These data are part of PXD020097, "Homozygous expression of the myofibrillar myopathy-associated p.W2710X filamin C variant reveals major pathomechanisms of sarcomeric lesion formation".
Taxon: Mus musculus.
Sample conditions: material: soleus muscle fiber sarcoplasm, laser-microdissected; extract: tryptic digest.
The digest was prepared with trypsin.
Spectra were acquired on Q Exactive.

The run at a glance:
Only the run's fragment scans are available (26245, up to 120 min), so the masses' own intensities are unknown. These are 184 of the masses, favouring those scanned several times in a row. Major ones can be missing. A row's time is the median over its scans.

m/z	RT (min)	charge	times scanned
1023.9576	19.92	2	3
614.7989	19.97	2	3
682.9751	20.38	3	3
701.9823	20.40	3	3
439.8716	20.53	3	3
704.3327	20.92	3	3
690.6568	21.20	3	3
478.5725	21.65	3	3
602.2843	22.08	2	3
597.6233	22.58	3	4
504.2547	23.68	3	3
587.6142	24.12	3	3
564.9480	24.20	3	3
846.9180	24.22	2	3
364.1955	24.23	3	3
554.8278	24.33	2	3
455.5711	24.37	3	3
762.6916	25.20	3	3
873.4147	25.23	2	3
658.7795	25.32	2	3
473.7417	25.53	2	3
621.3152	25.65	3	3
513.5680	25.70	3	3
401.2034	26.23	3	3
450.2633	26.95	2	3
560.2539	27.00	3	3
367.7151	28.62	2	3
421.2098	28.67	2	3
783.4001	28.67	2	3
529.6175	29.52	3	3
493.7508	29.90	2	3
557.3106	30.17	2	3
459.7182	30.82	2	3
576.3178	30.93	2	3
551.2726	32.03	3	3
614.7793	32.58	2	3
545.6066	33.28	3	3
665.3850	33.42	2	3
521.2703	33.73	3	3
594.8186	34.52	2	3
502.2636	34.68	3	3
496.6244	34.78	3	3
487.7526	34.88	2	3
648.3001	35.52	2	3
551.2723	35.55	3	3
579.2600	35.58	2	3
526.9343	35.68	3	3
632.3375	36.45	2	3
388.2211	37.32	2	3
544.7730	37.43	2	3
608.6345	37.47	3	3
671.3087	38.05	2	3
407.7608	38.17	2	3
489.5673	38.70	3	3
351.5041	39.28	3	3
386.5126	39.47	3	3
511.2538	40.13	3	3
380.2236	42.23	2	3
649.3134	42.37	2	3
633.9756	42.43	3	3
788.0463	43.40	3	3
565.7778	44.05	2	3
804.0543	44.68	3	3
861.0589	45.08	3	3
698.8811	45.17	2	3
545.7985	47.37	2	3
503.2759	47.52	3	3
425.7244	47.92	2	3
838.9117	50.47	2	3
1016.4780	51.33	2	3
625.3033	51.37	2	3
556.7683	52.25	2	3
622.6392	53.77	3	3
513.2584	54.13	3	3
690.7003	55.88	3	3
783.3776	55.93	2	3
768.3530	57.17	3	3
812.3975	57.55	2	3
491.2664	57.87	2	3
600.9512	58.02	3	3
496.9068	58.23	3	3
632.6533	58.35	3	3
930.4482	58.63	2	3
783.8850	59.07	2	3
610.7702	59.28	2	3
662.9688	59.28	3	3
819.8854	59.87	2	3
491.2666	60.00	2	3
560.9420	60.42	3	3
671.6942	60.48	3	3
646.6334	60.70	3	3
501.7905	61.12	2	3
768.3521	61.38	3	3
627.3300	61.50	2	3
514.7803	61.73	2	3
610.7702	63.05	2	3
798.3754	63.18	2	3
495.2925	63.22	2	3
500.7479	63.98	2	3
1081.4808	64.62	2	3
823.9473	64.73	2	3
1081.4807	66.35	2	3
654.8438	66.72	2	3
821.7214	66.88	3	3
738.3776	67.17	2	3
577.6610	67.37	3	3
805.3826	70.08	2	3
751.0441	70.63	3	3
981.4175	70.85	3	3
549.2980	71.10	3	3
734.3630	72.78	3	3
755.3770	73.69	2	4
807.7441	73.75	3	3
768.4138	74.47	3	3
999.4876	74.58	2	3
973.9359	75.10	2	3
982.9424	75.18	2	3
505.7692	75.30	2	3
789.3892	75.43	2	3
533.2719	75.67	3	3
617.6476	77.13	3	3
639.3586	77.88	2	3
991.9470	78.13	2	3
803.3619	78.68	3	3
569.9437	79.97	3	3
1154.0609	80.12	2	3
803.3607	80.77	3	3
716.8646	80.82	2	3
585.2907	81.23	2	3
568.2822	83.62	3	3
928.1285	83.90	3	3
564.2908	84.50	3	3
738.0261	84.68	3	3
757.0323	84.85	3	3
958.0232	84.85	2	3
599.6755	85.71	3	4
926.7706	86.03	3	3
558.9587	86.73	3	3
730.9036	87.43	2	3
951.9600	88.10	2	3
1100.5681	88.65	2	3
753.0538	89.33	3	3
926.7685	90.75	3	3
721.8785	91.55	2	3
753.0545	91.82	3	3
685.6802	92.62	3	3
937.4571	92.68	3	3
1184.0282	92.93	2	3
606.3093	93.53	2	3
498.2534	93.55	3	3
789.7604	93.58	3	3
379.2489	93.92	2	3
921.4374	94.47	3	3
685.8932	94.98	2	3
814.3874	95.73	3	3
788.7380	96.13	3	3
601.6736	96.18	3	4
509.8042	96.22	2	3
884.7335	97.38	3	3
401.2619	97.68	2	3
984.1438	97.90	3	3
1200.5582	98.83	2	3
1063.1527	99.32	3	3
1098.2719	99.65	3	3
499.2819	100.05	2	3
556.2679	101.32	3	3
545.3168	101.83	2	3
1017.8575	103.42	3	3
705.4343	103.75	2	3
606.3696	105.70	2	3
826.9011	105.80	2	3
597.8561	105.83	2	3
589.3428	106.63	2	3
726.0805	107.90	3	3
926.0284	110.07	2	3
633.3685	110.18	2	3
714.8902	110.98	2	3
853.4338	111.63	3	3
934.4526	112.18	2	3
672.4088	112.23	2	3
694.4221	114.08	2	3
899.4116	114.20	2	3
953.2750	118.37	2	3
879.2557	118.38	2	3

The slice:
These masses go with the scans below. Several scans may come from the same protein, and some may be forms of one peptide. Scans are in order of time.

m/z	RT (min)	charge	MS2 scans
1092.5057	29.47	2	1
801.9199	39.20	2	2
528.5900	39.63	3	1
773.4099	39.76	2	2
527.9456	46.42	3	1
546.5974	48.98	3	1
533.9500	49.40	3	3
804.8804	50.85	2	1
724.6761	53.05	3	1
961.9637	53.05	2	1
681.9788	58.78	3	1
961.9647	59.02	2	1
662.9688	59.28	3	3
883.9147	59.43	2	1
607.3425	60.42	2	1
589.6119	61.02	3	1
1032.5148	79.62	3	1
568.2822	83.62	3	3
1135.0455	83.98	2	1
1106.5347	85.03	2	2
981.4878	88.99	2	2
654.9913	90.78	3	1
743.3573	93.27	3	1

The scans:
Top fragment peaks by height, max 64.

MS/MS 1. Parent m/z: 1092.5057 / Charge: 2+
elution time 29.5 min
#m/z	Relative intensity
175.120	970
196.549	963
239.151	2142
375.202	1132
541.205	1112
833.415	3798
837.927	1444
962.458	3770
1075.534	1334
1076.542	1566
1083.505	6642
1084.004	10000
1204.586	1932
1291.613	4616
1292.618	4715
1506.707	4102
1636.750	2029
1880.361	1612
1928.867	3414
Candidate peptides:
1) QKYEESQSELESSQK(fo)EAR, 0.35
Source protein: Myosin-7 (Myh7, Q91Z83) (or a close relative), if the peptide is right
Ions assigned:
175.120,y1
375.202,y3
833.415,y7
962.458,y8
1075.534,y9
1204.586,y10
1291.613,y11
1506.707,y13
239.151,b2-H2O
1083.505,prec-H2O^2+
1084.004,prec-NH3^2+
1076.542,y9 isotope
1292.618,y11 isotope

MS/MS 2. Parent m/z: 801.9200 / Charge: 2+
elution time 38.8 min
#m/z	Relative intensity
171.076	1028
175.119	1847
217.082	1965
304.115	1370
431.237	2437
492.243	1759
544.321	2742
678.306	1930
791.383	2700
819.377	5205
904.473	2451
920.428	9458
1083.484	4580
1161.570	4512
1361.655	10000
Candidate peptides:
1) KLAEQELIE(cam)TSER, 0.70
Source protein: Myosin-7 (Myh7, Q91Z83) (or a close relative), if the peptide is right
Ions assigned:
175.119,y1
492.243,y4
678.306,y5
791.383,y6
904.473,y7
1161.570,y9
1361.655,y11
217.082,internal-SE

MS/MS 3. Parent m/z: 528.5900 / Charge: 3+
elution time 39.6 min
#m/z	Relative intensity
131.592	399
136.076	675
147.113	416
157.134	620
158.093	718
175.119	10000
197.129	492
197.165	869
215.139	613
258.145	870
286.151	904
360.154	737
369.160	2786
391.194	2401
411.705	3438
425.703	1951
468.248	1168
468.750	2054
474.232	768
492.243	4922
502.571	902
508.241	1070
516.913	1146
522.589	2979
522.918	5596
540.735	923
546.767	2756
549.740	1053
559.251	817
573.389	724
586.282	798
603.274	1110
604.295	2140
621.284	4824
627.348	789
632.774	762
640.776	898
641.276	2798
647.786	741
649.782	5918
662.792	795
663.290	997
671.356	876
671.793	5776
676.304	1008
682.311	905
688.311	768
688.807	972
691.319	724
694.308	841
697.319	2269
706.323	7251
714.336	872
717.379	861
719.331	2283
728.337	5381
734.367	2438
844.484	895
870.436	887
Candidate peptides:
1) KLAEQELIETSER, carrying a calcium ion in place of two protons (+37.947 Da) at an undetermined site, 0.90
Source protein: Myosin-7 (Myh7, Q91Z83) (or a close relative)
Ions assigned:
175.119,y1
391.194,y3
492.243,y4
621.284,y5
734.367,y6
671.793,y11^2+
728.337,y12^2+
369.160,b6^2+
425.703,b7^2+
546.767,b9^2+
158.093,y1-NH3
286.151,y2-H2O
474.232,y4-H2O
603.274,y5-H2O
662.792,y11-H2O^2+
719.331,y12-H2O^2+
360.154,b6-H2O^2+
522.589,prec-H2O^3+
522.918,prec-NH3^3+
663.290,y11-H2O^2+ isotope

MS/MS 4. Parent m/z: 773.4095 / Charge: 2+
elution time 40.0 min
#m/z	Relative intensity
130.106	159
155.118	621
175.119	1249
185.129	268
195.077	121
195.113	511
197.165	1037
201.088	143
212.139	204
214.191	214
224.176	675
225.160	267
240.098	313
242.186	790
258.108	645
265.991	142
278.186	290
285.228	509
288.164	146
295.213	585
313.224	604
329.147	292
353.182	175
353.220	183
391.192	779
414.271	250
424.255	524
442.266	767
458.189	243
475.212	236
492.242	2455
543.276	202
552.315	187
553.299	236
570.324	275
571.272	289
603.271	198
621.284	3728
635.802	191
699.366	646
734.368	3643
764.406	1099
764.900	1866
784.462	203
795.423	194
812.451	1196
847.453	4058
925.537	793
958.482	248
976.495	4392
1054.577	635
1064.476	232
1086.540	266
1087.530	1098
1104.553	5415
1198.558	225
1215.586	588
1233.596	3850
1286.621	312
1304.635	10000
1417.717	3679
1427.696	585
Compared with scan 3, this peptide measures about 37.94 Da lighter. The peaks in common include scan 3's y1, y3, y4, y5 and y6.
Candidate peptides:
1) KLAEQELIETSER, 0.99
Source protein: Myosin-7 (Myh7, Q91Z83) (or a close relative)
Ions assigned:
175.119,y1
391.192,y3
492.242,y4
621.284,y5
734.368,y6
847.453,y7
976.495,y8
1104.553,y9
1233.596,y10
1304.635,y11
1417.717,y12
242.186,b2
313.224,b3
442.266,b4
570.324,b5
699.366,b6
812.451,b7
925.537,b8
1054.577,b9
475.212,y4-NH3
603.271,y5-H2O
958.482,y8-H2O
1086.540,y9-H2O
1087.530,y9-NH3
1215.586,y10-H2O
1286.621,y11-H2O
224.176,b2-H2O
225.160,b2-NH3
295.213,b3-H2O
424.255,b4-H2O
552.315,b5-H2O
553.299,b5-NH3
795.423,b7-NH3
214.191,a2
285.228,a3
414.271,a4
784.462,a7
764.406,prec-H2O^2+
764.900,prec-NH3^2+
185.129,internal-LA
201.088,internal-AE
240.098,internal-EQ-H2O
258.108,internal-EQ
329.147,internal-AEQ
458.189,internal-AEQE

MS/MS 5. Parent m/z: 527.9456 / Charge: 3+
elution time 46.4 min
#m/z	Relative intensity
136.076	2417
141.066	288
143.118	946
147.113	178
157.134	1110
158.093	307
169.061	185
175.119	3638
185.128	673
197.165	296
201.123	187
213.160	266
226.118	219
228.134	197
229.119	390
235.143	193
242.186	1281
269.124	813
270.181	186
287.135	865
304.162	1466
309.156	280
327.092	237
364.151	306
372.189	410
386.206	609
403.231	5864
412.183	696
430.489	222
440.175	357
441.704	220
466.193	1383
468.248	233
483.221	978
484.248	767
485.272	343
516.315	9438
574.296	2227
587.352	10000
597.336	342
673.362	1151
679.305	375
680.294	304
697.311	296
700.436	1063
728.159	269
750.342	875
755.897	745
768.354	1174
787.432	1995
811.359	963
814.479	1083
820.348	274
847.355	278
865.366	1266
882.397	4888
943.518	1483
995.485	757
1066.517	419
Candidate peptides:
1) ANDD(-h2o)LKENIAIVER, 0.45
2) AND(-h2o)DLKENIAIVER, 0.40
The site of the modification is ambiguous.
Source protein: Myosin-7 (Myh7, Q91Z83) (or a close relative)
Ions assigned, assuming the first:
175.119,y1
304.162,y2
403.231,y3
516.315,y4
587.352,y5
700.436,y6
814.479,y7
943.518,y8
755.897,y13^2+
768.354,b7
882.397,b8
441.704,b8^2+
995.485,b9
1066.517,b10
287.135,y2-NH3
386.206,y3-NH3
169.061,b2-NH3
750.342,b7-H2O
865.366,b8-NH3
158.093,a2
157.134,internal-IA-CO
185.128,internal-IA
201.123,internal-VE-CO
213.160,internal-IV
228.134,internal-NI
229.119,internal-VE
242.186,internal-LK
327.092,internal-NDD(-h2o)
372.189,internal-KEN
440.175,internal-NDD(-h2o)L
468.248,internal-D(-h2o)LKE
485.272,internal-LKEN

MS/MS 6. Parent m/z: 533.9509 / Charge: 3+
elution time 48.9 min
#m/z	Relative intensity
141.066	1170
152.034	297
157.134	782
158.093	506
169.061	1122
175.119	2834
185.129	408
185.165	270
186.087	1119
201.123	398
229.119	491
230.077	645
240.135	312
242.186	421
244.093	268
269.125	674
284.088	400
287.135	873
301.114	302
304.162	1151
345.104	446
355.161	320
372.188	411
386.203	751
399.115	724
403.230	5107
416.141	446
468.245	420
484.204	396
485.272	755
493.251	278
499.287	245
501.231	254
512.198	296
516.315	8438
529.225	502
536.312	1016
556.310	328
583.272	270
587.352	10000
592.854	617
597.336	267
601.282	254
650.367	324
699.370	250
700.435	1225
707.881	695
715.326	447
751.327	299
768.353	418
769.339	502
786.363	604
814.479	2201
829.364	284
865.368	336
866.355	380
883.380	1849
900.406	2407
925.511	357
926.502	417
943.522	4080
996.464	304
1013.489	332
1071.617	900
Candidate peptides:
1) ANDDLKENIAIVER, 0.99
Source protein: Myosin-7 (Myh7, Q91Z83) (or a close relative)
Ions assigned:
175.119,y1
304.162,y2
403.230,y3
516.315,y4
587.352,y5
700.435,y6
814.479,y7
943.522,y8
1071.617,y9
536.312,y9^2+
592.854,y10^2+
650.367,y11^2+
707.881,y12^2+
186.087,b2
301.114,b3
416.141,b4
529.225,b5
786.363,b7
900.406,b8
1013.489,b9
287.135,y2-NH3
386.203,y3-NH3
499.287,y4-NH3
925.511,y8-H2O
926.502,y8-NH3
699.370,y12-NH3^2+
169.061,b2-NH3
284.088,b3-NH3
399.115,b4-NH3
512.198,b5-NH3
768.353,b7-H2O
769.339,b7-NH3
883.380,b8-NH3
996.464,b9-NH3
158.093,a2
501.231,a5
157.134,internal-IA-CO
185.129,internal-IA
201.123,internal-DL-CO
229.119,internal-DL
230.077,internal-ND
242.186,internal-LK
244.093,internal-EN
345.104,internal-NDD
372.188,internal-KEN
485.272,internal-LKEN

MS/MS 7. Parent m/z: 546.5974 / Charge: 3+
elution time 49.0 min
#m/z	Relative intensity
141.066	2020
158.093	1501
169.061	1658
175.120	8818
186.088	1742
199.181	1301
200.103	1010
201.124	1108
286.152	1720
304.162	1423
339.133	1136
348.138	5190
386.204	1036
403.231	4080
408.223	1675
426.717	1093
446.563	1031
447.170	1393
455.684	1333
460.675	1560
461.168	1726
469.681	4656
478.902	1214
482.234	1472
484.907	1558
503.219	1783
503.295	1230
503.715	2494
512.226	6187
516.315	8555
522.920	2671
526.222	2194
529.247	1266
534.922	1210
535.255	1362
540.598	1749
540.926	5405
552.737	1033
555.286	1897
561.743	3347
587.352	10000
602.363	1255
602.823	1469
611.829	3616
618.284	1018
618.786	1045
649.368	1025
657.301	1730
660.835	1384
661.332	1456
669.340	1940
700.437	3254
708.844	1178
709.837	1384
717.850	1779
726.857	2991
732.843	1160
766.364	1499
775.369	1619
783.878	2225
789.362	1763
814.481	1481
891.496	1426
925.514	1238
Candidate peptides: no reliable match

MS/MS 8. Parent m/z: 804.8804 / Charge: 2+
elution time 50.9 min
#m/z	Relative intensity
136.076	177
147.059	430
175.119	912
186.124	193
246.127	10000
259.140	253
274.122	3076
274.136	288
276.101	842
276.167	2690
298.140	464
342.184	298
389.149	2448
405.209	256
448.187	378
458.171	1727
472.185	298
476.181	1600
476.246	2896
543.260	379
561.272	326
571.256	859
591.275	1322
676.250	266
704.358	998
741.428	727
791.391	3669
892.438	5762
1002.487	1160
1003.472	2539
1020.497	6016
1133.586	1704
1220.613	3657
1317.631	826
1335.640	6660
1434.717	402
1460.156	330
Candidate peptides:
1) (carb)-MVDSLQTSLDAETR, 0.85
Source protein: Myosin-7 (Myh7, Q91Z83) (or a close relative)
Ions assigned:
175.119,y1
276.167,y2
405.209,y3
476.246,y4
591.275,y5
704.358,y6
791.391,y7
892.438,y8
1020.497,y9
1133.586,y10
1220.613,y11
1335.640,y12
1434.717,y13
274.122,b2
389.149,b3
476.181,b4
259.140,y2-NH3
1002.487,y9-H2O
1003.472,y9-NH3
1317.631,y12-H2O
458.171,b4-H2O
571.256,b5-H2O
147.059,a1
246.127,a2
448.187,a4

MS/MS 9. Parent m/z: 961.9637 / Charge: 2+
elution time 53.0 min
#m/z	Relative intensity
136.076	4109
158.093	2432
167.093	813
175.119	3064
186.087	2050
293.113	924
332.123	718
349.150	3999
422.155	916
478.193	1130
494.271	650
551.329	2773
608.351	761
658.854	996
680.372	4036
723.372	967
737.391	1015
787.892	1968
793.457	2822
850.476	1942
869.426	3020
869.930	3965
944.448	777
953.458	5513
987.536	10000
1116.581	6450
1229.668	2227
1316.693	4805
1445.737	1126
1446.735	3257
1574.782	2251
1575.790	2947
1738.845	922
Candidate peptides:
1) NAYEESLEH(cam)LETFKR, 0.65
2) NAYEESLEHLE(cam)TFKR, 0.05
The site of the modification is ambiguous.
Source protein: Myosin-7 (Myh7, Q91Z83) (or a close relative), if the peptide is right
Ions assigned, assuming the first:
175.119,y1
551.329,y4
680.372,y5
793.457,y6
987.536,y7
494.271,y7^2+
1116.581,y8
1229.668,y9
1316.693,y10
658.854,y10^2+
1445.737,y11
723.372,y11^2+
1574.782,y12
787.892,y12^2+
869.426,y13^2+
186.087,b2
349.150,b3
478.193,b4
332.123,b3-NH3
158.093,a2
953.458,prec-NH3^2+
293.113,internal-YE
422.155,internal-YEE
136.076,Y immonium
869.930,y13^2+ isotope
1575.790,y12 isotope

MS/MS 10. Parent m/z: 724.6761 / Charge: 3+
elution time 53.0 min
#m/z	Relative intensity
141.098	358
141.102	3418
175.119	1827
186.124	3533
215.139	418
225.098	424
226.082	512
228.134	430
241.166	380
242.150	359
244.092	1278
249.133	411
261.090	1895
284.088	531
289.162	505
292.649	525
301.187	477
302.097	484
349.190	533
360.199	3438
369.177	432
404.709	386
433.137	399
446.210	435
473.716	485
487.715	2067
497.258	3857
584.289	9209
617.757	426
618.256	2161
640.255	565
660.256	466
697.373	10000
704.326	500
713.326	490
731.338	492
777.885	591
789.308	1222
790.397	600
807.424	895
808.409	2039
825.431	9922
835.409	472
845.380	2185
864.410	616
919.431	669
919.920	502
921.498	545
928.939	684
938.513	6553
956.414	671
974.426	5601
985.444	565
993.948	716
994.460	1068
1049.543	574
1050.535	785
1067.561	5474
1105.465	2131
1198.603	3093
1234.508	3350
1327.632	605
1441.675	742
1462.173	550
Candidate peptides:
1) (cam)-KMEGDLNEMEIQLSHANR, 0.85
2) K(cam)MEGDLNEMEIQLSHANR, 0.05
The site of the modification is ambiguous.
Source protein: Myosin-7 (Myh7, Q91Z83)
Ions assigned, assuming the first:
175.119,y1
289.162,y2
360.199,y3
497.258,y4
249.133,y4^2+
584.289,y5
292.649,y5^2+
697.373,y6
349.190,y6^2+
825.431,y7
938.513,y8
1067.561,y9
1198.603,y10
1327.632,y11
1441.675,y12
777.885,y13^2+
835.409,y14^2+
993.948,y17^2+
186.124,b1
446.210,b3
618.256,b5
731.338,b6
845.380,b7
974.426,b8
487.715,b8^2+
1105.465,b9
1234.508,b10
617.757,b10^2+
807.424,y7-H2O
808.409,y7-NH3
404.709,y7-NH3^2+
921.498,y8-NH3
1049.543,y9-H2O
1050.535,y9-NH3
919.431,y16-H2O^2+
919.920,y16-NH3^2+
985.444,y17-NH3^2+
713.326,b6-H2O
956.414,b8-H2O
225.098,internal-SH
226.082,internal-NE-H2O
228.134,internal-LN
242.150,internal-IQ
244.092,internal-NE
261.090,internal-ME
284.088,internal-EGD-H2O
302.097,internal-EGD
433.137,internal-MEGD

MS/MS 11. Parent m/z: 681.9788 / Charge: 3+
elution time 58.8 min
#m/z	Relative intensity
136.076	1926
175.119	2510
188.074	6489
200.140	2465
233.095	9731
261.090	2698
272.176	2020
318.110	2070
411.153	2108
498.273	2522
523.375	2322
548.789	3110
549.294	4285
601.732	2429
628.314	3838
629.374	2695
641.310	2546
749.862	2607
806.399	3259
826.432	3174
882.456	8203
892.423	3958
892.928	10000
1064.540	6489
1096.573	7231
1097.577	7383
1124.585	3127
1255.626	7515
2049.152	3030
Candidate peptides:
1) MEGDLNEMEIQLSH(cam)ANR, 0.70
Source protein: Myosin-7 (Myh7, Q91Z83), if the peptide is right
Ions assigned:
175.119,y1
641.310,y5
882.456,y7
498.273,y8^2+
1124.585,y9
1255.626,y10
628.314,y10^2+
749.862,y12^2+
806.399,y13^2+
892.423,y15^2+
261.090,b2
318.110,b3
233.095,a2

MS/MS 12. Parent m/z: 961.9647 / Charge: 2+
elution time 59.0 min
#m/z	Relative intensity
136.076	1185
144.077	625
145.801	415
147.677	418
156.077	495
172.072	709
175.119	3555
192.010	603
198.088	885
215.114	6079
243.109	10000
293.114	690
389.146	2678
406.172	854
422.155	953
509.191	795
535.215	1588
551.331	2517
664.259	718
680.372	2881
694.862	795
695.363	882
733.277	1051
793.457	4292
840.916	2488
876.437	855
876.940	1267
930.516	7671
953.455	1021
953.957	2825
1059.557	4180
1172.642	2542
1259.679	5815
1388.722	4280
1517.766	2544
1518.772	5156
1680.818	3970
Candidate peptides:
1) (cam)-NAYEESLEHLETFKR, 0.90
Source protein: Myosin-7 (Myh7, Q91Z83) (or a close relative)
Ions assigned:
175.119,y1
551.331,y4
680.372,y5
793.457,y6
930.516,y7
1059.557,y8
1172.642,y9
1259.679,y10
1388.722,y11
694.862,y11^2+
1517.766,y12
1680.818,y13
840.916,y13^2+
876.437,y14^2+
172.072,b1
243.109,b2
406.172,b3
535.215,b4
664.259,b5
389.146,b3-NH3
733.277,b6-H2O
144.077,a1
215.114,a2
953.455,prec-NH3^2+
293.114,internal-YE
422.155,internal-YEE
509.191,internal-YEES
136.076,Y immonium
695.363,y11^2+ isotope
876.940,y14^2+ isotope

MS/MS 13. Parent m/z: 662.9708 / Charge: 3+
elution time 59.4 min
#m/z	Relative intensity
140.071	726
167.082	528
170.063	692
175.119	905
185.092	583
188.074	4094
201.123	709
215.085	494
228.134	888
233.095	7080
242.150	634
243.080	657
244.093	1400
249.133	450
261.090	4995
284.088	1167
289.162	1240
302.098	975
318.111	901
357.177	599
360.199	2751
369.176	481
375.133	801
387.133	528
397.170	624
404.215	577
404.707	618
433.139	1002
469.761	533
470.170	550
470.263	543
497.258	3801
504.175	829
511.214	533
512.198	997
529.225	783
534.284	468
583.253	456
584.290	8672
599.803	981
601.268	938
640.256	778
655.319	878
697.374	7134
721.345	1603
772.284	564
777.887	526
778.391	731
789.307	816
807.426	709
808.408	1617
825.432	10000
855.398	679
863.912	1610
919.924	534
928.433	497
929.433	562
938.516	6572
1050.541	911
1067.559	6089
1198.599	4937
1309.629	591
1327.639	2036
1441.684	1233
Compared with scan 10, this peptide measures about 185.12 Da lighter. The peaks in common include scan 10's y6, y7, y8, y9, y10, y11, y12 and y13^2+. Shifted by that mass: that scan's b3 to 261.090 (b2 here), b5 to 433.139 (b4 here), b8 to 789.307 (b7 here).
Candidate peptides:
1) MEGDLNEMEIQLSHANR, 0.99
Source protein: Myosin-7 (Myh7, Q91Z83)
Ions assigned:
175.119,y1
289.162,y2
360.199,y3
497.258,y4
249.133,y4^2+
584.290,y5
697.374,y6
825.432,y7
938.516,y8
469.761,y8^2+
1067.559,y9
534.284,y9^2+
1198.599,y10
599.803,y10^2+
1327.639,y11
1441.684,y12
721.345,y12^2+
777.887,y13^2+
863.912,y15^2+
928.433,y16^2+
261.090,b2
318.111,b3
433.139,b4
789.307,b7
807.426,y7-H2O
808.408,y7-NH3
404.215,y7-H2O^2+
404.707,y7-NH3^2+
1050.541,y9-NH3
1309.629,y11-H2O
655.319,y11-H2O^2+
855.398,y15-NH3^2+
919.924,y16-NH3^2+
243.080,b2-H2O
772.284,b7-NH3
233.095,a2
201.123,internal-LS
228.134,internal-LN
242.150,internal-IQ
244.093,internal-NE
284.088,internal-EGD-H2O
302.098,internal-EGD
357.177,internal-LNE
375.133,internal-NEM
504.175,internal-NEME
470.263,y8^2+ isotope
778.391,y13^2+ isotope

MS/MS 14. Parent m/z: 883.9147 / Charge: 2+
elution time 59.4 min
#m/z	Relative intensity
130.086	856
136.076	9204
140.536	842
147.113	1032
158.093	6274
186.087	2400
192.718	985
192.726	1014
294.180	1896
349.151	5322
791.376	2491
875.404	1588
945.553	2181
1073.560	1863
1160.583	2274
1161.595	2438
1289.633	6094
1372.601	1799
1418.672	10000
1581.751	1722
Candidate peptides:
1) NAYEESLEH(cam)LETFK, 0.50
2) NAYEESLEHLE(cam)TFK, 0.10
3) NAYEESLE(cam)HLETFK, 0.10
The site of the modification is ambiguous.
Source protein: Myosin-7 (Myh7, Q91Z83) (or a close relative), if the peptide is right
Ions assigned, assuming the first:
147.113,y1
294.180,y2
1073.560,y8
1160.583,y9
1289.633,y10
1418.672,y11
1581.751,y12
791.376,y12^2+
186.087,b2
349.151,b3
1372.601,b11
130.086,y1-NH3
158.093,a2
875.404,prec-NH3^2+
136.076,Y immonium
1161.595,y9 isotope

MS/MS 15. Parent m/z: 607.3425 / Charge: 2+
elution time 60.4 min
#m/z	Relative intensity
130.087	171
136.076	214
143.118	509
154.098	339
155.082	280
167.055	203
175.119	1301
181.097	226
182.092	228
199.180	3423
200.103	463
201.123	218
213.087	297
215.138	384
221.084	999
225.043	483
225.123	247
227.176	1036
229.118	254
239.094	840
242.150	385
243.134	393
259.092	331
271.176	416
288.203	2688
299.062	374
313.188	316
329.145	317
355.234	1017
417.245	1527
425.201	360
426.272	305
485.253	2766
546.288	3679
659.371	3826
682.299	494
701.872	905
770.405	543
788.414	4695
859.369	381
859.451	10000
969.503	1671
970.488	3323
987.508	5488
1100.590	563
Candidate peptides:
1) LLQAEIEELR, 0.50
2) LLQAELEELR, 0.50
Leucine and isoleucine cannot be told apart here.
Source protein: Myosin-7 (Myh7, Q91Z83) (or a close relative)
Ions assigned, assuming the first:
175.119,y1
288.203,y2
417.245,y3
546.288,y4
659.371,y5
788.414,y6
859.451,y7
987.508,y8
1100.590,y9
227.176,b2
355.234,b3
426.272,b4
271.176,y2-NH3
770.405,y6-H2O
969.503,y8-H2O
970.488,y8-NH3
485.253,y8-H2O^2+
199.180,a2
200.103,internal-QA
215.138,internal-EI-CO
225.123,internal-EI-H2O
242.150,internal-LQ
243.134,internal-EI
259.092,internal-EE
313.188,internal-LQA
329.145,internal-QAE

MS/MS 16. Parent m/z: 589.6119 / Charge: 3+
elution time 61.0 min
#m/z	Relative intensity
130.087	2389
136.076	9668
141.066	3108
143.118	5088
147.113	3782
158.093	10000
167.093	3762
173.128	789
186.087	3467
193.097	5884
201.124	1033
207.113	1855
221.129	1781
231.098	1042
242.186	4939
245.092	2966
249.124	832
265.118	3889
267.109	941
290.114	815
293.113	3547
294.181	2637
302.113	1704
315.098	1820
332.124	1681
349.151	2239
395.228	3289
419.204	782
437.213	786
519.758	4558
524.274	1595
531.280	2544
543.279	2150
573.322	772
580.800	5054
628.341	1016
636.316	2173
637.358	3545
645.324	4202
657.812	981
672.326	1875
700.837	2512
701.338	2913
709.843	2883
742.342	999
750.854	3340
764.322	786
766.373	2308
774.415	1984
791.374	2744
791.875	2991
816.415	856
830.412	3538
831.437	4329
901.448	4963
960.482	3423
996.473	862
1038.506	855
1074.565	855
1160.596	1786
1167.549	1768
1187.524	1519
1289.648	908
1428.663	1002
Against scan 12, the neutral mass is about 156.10 Da lighter. Moved by the same mass: scan 12's y4 to 395.228 (y3 here), y5 to 524.274 (y4 here), y6 to 637.358 (y5 here).
Candidate peptides:
1) NAYEESLEH(cam)LETFK, 0.65
2) NAYEESLE(cam)HLETFK, 0.10
The site of the modification is ambiguous.
Source protein: Myosin-7 (Myh7, Q91Z83) (or a close relative), if the peptide is right
Ions assigned, assuming the first:
147.113,y1
294.181,y2
395.228,y3
524.274,y4
637.358,y5
831.437,y6
960.482,y7
1160.596,y9
580.800,y9^2+
1289.648,y10
645.324,y10^2+
709.843,y11^2+
791.374,y12^2+
186.087,b2
349.151,b3
130.087,y1-NH3
636.316,y10-H2O^2+
700.837,y11-H2O^2+
701.338,y11-NH3^2+
332.124,b3-NH3
158.093,a2
173.128,internal-SL-CO
201.124,internal-SL
221.129,internal-TF-CO
231.098,internal-ET
249.124,internal-TF
265.118,internal-YE-CO
293.113,internal-YE
419.204,internal-LEH(cam)-H2O
437.213,internal-LEH(cam)
136.076,Y immonium
791.875,y12^2+ isotope

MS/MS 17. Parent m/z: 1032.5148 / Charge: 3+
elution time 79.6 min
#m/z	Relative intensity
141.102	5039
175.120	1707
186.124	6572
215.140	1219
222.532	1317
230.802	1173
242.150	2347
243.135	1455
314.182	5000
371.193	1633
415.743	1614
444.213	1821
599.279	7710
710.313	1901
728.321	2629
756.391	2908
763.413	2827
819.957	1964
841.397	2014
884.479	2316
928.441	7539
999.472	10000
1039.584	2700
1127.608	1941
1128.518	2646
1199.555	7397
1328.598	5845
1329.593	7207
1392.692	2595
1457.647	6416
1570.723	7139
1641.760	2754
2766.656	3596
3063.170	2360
Candidate peptides:
1) (cam)-KQLEAEKLELQSALEEAEASLEHEEGK, 0.90
Source protein: Myosin-7 (Myh7, Q91Z83)
Ions assigned:
599.279,y5
728.321,y6
928.441,y8
999.472,y9
1128.518,y10
1199.555,y11
1328.598,y12
1457.647,y13
1570.723,y14
1641.760,y15
186.124,b1
314.182,b2
756.391,b6
884.479,b7
763.413,b13^2+
819.957,b14^2+
444.213,y4-H2O
710.313,y6-H2O
215.140,internal-LE-CO
242.150,internal-QL
243.135,internal-LE
371.193,internal-QLE
1329.593,y12 isotope

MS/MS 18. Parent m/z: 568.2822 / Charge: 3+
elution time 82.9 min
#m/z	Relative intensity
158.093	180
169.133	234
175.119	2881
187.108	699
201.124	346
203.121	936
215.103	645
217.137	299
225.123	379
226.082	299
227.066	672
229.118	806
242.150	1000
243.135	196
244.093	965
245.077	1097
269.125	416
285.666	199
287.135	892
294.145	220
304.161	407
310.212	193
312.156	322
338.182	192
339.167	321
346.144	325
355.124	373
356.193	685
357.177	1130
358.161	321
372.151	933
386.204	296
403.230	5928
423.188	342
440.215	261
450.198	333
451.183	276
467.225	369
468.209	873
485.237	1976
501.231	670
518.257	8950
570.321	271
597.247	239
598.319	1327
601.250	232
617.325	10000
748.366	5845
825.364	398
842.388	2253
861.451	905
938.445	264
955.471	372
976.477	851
Candidate peptides:
1) LQNEIEDLMVDVER, 0.99
Source protein: Myosin-7 (Myh7, Q91Z83) (or a close relative)
Ions assigned:
175.119,y1
304.161,y2
403.230,y3
518.257,y4
617.325,y5
748.366,y6
861.451,y7
976.477,y8
242.150,b2
356.193,b3
485.237,b4
598.319,b5
842.388,b7
955.471,b8
158.093,y1-NH3
287.135,y2-NH3
386.204,y3-NH3
501.231,y4-NH3
225.123,b2-NH3
338.182,b3-H2O
339.167,b3-NH3
467.225,b4-H2O
468.209,b4-NH3
825.364,b7-NH3
938.445,b8-NH3
570.321,a5
187.108,internal-VD-CO
201.124,internal-DL-CO
215.103,internal-VD
226.082,internal-NE-H2O
227.066,internal-ED-H2O
229.118,internal-DL
243.135,internal-EI
244.093,internal-NE
245.077,internal-ED
346.144,internal-MVD
357.177,internal-NEI
358.161,internal-IED
372.151,internal-QNE

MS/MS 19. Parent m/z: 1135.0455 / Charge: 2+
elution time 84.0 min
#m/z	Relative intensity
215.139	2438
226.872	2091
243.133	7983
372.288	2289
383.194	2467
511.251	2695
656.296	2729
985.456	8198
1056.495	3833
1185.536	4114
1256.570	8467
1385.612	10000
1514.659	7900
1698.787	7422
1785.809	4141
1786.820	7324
Candidate peptides:
1) LELQSALEEAEASLEH(cam)EEGK, 0.50
2) LELQSALEEAEASLEHE(cam)EGK, 0.10
3) LELQSALEEAEASLEHEE(cam)GK, 0.10
The site of the modification is ambiguous.
Source protein: Myosin-7 (Myh7, Q91Z83) (or a close relative), if the peptide is right
Ions assigned, assuming the first:
656.296,y5
985.456,y8
1056.495,y9
1185.536,y10
1256.570,y11
1385.612,y12
1514.659,y13
1698.787,y15
1785.809,y16
243.133,b2
215.139,a2
1786.820,y16 isotope

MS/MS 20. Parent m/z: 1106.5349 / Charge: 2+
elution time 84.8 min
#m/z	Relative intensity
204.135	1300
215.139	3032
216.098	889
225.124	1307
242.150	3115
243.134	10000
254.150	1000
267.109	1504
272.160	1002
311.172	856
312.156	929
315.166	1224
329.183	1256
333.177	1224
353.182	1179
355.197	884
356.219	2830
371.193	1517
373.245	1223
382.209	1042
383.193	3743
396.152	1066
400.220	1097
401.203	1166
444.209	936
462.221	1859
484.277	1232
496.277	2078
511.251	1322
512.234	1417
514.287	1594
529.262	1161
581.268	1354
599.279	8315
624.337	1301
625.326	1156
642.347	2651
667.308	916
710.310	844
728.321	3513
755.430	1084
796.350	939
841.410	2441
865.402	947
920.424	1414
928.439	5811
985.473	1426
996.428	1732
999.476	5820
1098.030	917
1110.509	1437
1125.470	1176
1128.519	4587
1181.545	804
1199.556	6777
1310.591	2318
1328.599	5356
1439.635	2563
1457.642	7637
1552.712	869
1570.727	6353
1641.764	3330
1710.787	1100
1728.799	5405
Relative to scan 17, this peptide measures about 883.47 Da lighter. The peaks in common include that scan's y8, y9, y10, y11, y12, y13, y14 and y15.
Candidate peptides:
1) LELQSALEEAEASLEHEEGK, 0.99
Source protein: Myosin-7 (Myh7, Q91Z83) (or a close relative)
Ions assigned:
204.135,y2
333.177,y3
462.221,y4
599.279,y5
728.321,y6
841.410,y7
928.439,y8
999.476,y9
1128.519,y10
1199.556,y11
1328.599,y12
1457.642,y13
1570.727,y14
1641.764,y15
1728.799,y16
985.473,y18^2+
243.134,b2
356.219,b3
484.277,b4
642.347,b6
755.430,b7
315.166,y3-H2O
444.209,y4-H2O
581.268,y5-H2O
710.310,y6-H2O
1110.509,y10-H2O
1181.545,y11-H2O
1310.591,y12-H2O
1439.635,y13-H2O
1552.712,y14-H2O
1710.787,y16-H2O
920.424,y17-NH3^2+
225.124,b2-H2O
624.337,b6-H2O
625.326,b6-NH3
215.139,a2
1098.030,prec-NH3^2+
216.098,internal-QS
242.150,internal-LQ
254.150,internal-SAL-H2O
267.109,internal-EH
272.160,internal-SAL
311.172,internal-LQS-H2O
329.183,internal-LQS
353.182,internal-ELQ-H2O
371.193,internal-ELQ
396.152,internal-EHE
400.220,internal-LQSA
401.203,internal-SALE

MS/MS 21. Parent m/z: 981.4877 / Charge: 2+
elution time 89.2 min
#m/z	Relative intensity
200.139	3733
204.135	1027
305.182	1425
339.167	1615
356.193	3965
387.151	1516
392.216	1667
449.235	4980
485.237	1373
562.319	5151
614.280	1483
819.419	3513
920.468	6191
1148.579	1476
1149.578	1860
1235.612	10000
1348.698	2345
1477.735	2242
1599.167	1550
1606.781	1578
Candidate peptides:
1) NLQEEISDLTEQLGSTGK, 0.99
Source protein: Myosin-7 (Myh7, Q91Z83)
Ions assigned:
204.135,y2
305.182,y3
392.216,y4
449.235,y5
562.319,y6
819.419,y8
920.468,y9
1148.579,y11
1235.612,y12
1348.698,y13
1477.735,y14
1606.781,y15
356.193,b3
485.237,b4
614.280,b5
339.167,b3-NH3
200.139,a2
387.151,internal-QEE
1149.578,y11 isotope

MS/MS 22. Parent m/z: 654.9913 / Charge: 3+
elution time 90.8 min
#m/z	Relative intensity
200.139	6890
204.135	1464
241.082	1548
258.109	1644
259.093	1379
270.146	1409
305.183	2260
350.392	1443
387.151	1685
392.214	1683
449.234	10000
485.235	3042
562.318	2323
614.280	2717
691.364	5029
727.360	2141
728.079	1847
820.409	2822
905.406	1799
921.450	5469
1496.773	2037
Relative to scan 21, this peptide measures about 0.99 Da heavier. The peaks in common include scan 21's b4, b5, y2, y3, y4, y5 and y6. Shifted by that mass: scan 21's y8 to 820.409, y9 to 921.450.
Candidate peptides:
1) NLQEEISDLTEQ(deam)LGSTGK, 0.99
Source protein: Myosin-7 (Myh7, Q91Z83)
Ions assigned:
204.135,y2
305.183,y3
392.214,y4
449.234,y5
562.318,y6
691.364,y7
820.409,y8
921.450,y9
485.235,b4
614.280,b5
727.360,b6
200.139,a2
241.082,internal-EE-H2O
258.109,internal-QE
259.093,internal-EE
387.151,internal-QEE

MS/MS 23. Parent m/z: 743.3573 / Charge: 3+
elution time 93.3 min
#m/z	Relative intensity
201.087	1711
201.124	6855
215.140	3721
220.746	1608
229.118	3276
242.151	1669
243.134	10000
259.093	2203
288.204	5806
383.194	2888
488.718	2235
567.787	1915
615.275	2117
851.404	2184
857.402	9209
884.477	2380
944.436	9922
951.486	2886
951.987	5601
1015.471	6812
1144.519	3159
Candidate peptides:
1) LELQSALEEAEASLEH(ox)EEGK, 0.30
Source protein: Myosin-7 (Myh7, Q91Z83) (or a close relative), if the peptide is right
Ions assigned:
615.275,y5
857.402,y7
944.436,y8
1015.471,y9
1144.519,y10
243.134,b2
884.477,b8
215.140,a2
201.087,internal-EA
201.124,internal-SL
242.151,internal-LQ
259.093,internal-EE

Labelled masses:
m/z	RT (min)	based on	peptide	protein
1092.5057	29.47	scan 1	QKYEESQSELESSQK(fo)EAR (only a guess)	Myh7 (or a close relative), if the peptide is right
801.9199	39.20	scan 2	KLAEQELIE(cam)TSER (uncertain)	Myh7 (or a close relative), if the peptide is right
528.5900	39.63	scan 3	KLAEQELIETSER with a calcium ion in place of two protons (+37.947 Da); the site is not settled	Myh7 (or a close relative)
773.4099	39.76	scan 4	KLAEQELIETSER	Myh7 (or a close relative)
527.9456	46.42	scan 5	ANDD(-h2o)LKENIAIVER (site uncertain)	Myh7 (or a close relative)
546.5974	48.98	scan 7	unknown	-
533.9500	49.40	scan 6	ANDDLKENIAIVER	Myh7 (or a close relative)
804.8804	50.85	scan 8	(carb)-MVDSLQTSLDAETR	Myh7 (or a close relative)
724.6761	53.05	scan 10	(cam)-KMEGDLNEMEIQLSHANR (site uncertain)	Myh7
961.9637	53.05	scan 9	NAYEESLEH(cam)LETFKR (uncertain)	Myh7 (or a close relative), if the peptide is right
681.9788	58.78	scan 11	MEGDLNEMEIQLSH(cam)ANR (uncertain)	Myh7, if the peptide is right
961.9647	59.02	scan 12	(cam)-NAYEESLEHLETFKR	Myh7 (or a close relative)
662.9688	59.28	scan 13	MEGDLNEMEIQLSHANR	Myh7
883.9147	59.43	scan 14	NAYEESLEH(cam)LETFK (uncertain)	Myh7 (or a close relative), if the peptide is right
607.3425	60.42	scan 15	LLQAEIEELR (I or L uncertain)	Myh7 (or a close relative)
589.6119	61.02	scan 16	NAYEESLEH(cam)LETFK (uncertain)	Myh7 (or a close relative), if the peptide is right
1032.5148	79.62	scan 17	(cam)-KQLEAEKLELQSALEEAEASLEHEEGK	Myh7
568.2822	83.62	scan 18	LQNEIEDLMVDVER	Myh7 (or a close relative)
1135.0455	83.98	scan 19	LELQSALEEAEASLEH(cam)EEGK (uncertain)	Myh7 (or a close relative), if the peptide is right
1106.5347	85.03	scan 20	LELQSALEEAEASLEHEEGK	Myh7 (or a close relative)
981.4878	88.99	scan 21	NLQEEISDLTEQLGSTGK	Myh7
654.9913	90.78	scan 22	NLQEEISDLTEQ(deam)LGSTGK	Myh7
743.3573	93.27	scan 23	LELQSALEEAEASLEH(ox)EEGK (only a guess)	Myh7 (or a close relative), if the peptide is right

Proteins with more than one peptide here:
- Scans 3, 4, 5, 6, 8, 10, 12, 13, 15, 17, 18, 20, 21 and 22: 11 peptides of Myosin-7 (Myh7, Q91Z83). These scans cover residues 1421-1434, 1486-1500, 1504-1521, 1531-1557, 1593-1606, 1617-1634, 1663-1676, 1680-1689 and 1700-1712 of its 1935 residues. 7 of the peptides could also come from a close relative. Scans 1, 2, 9, 11, 14, 16, 19 and 23 may belong here too.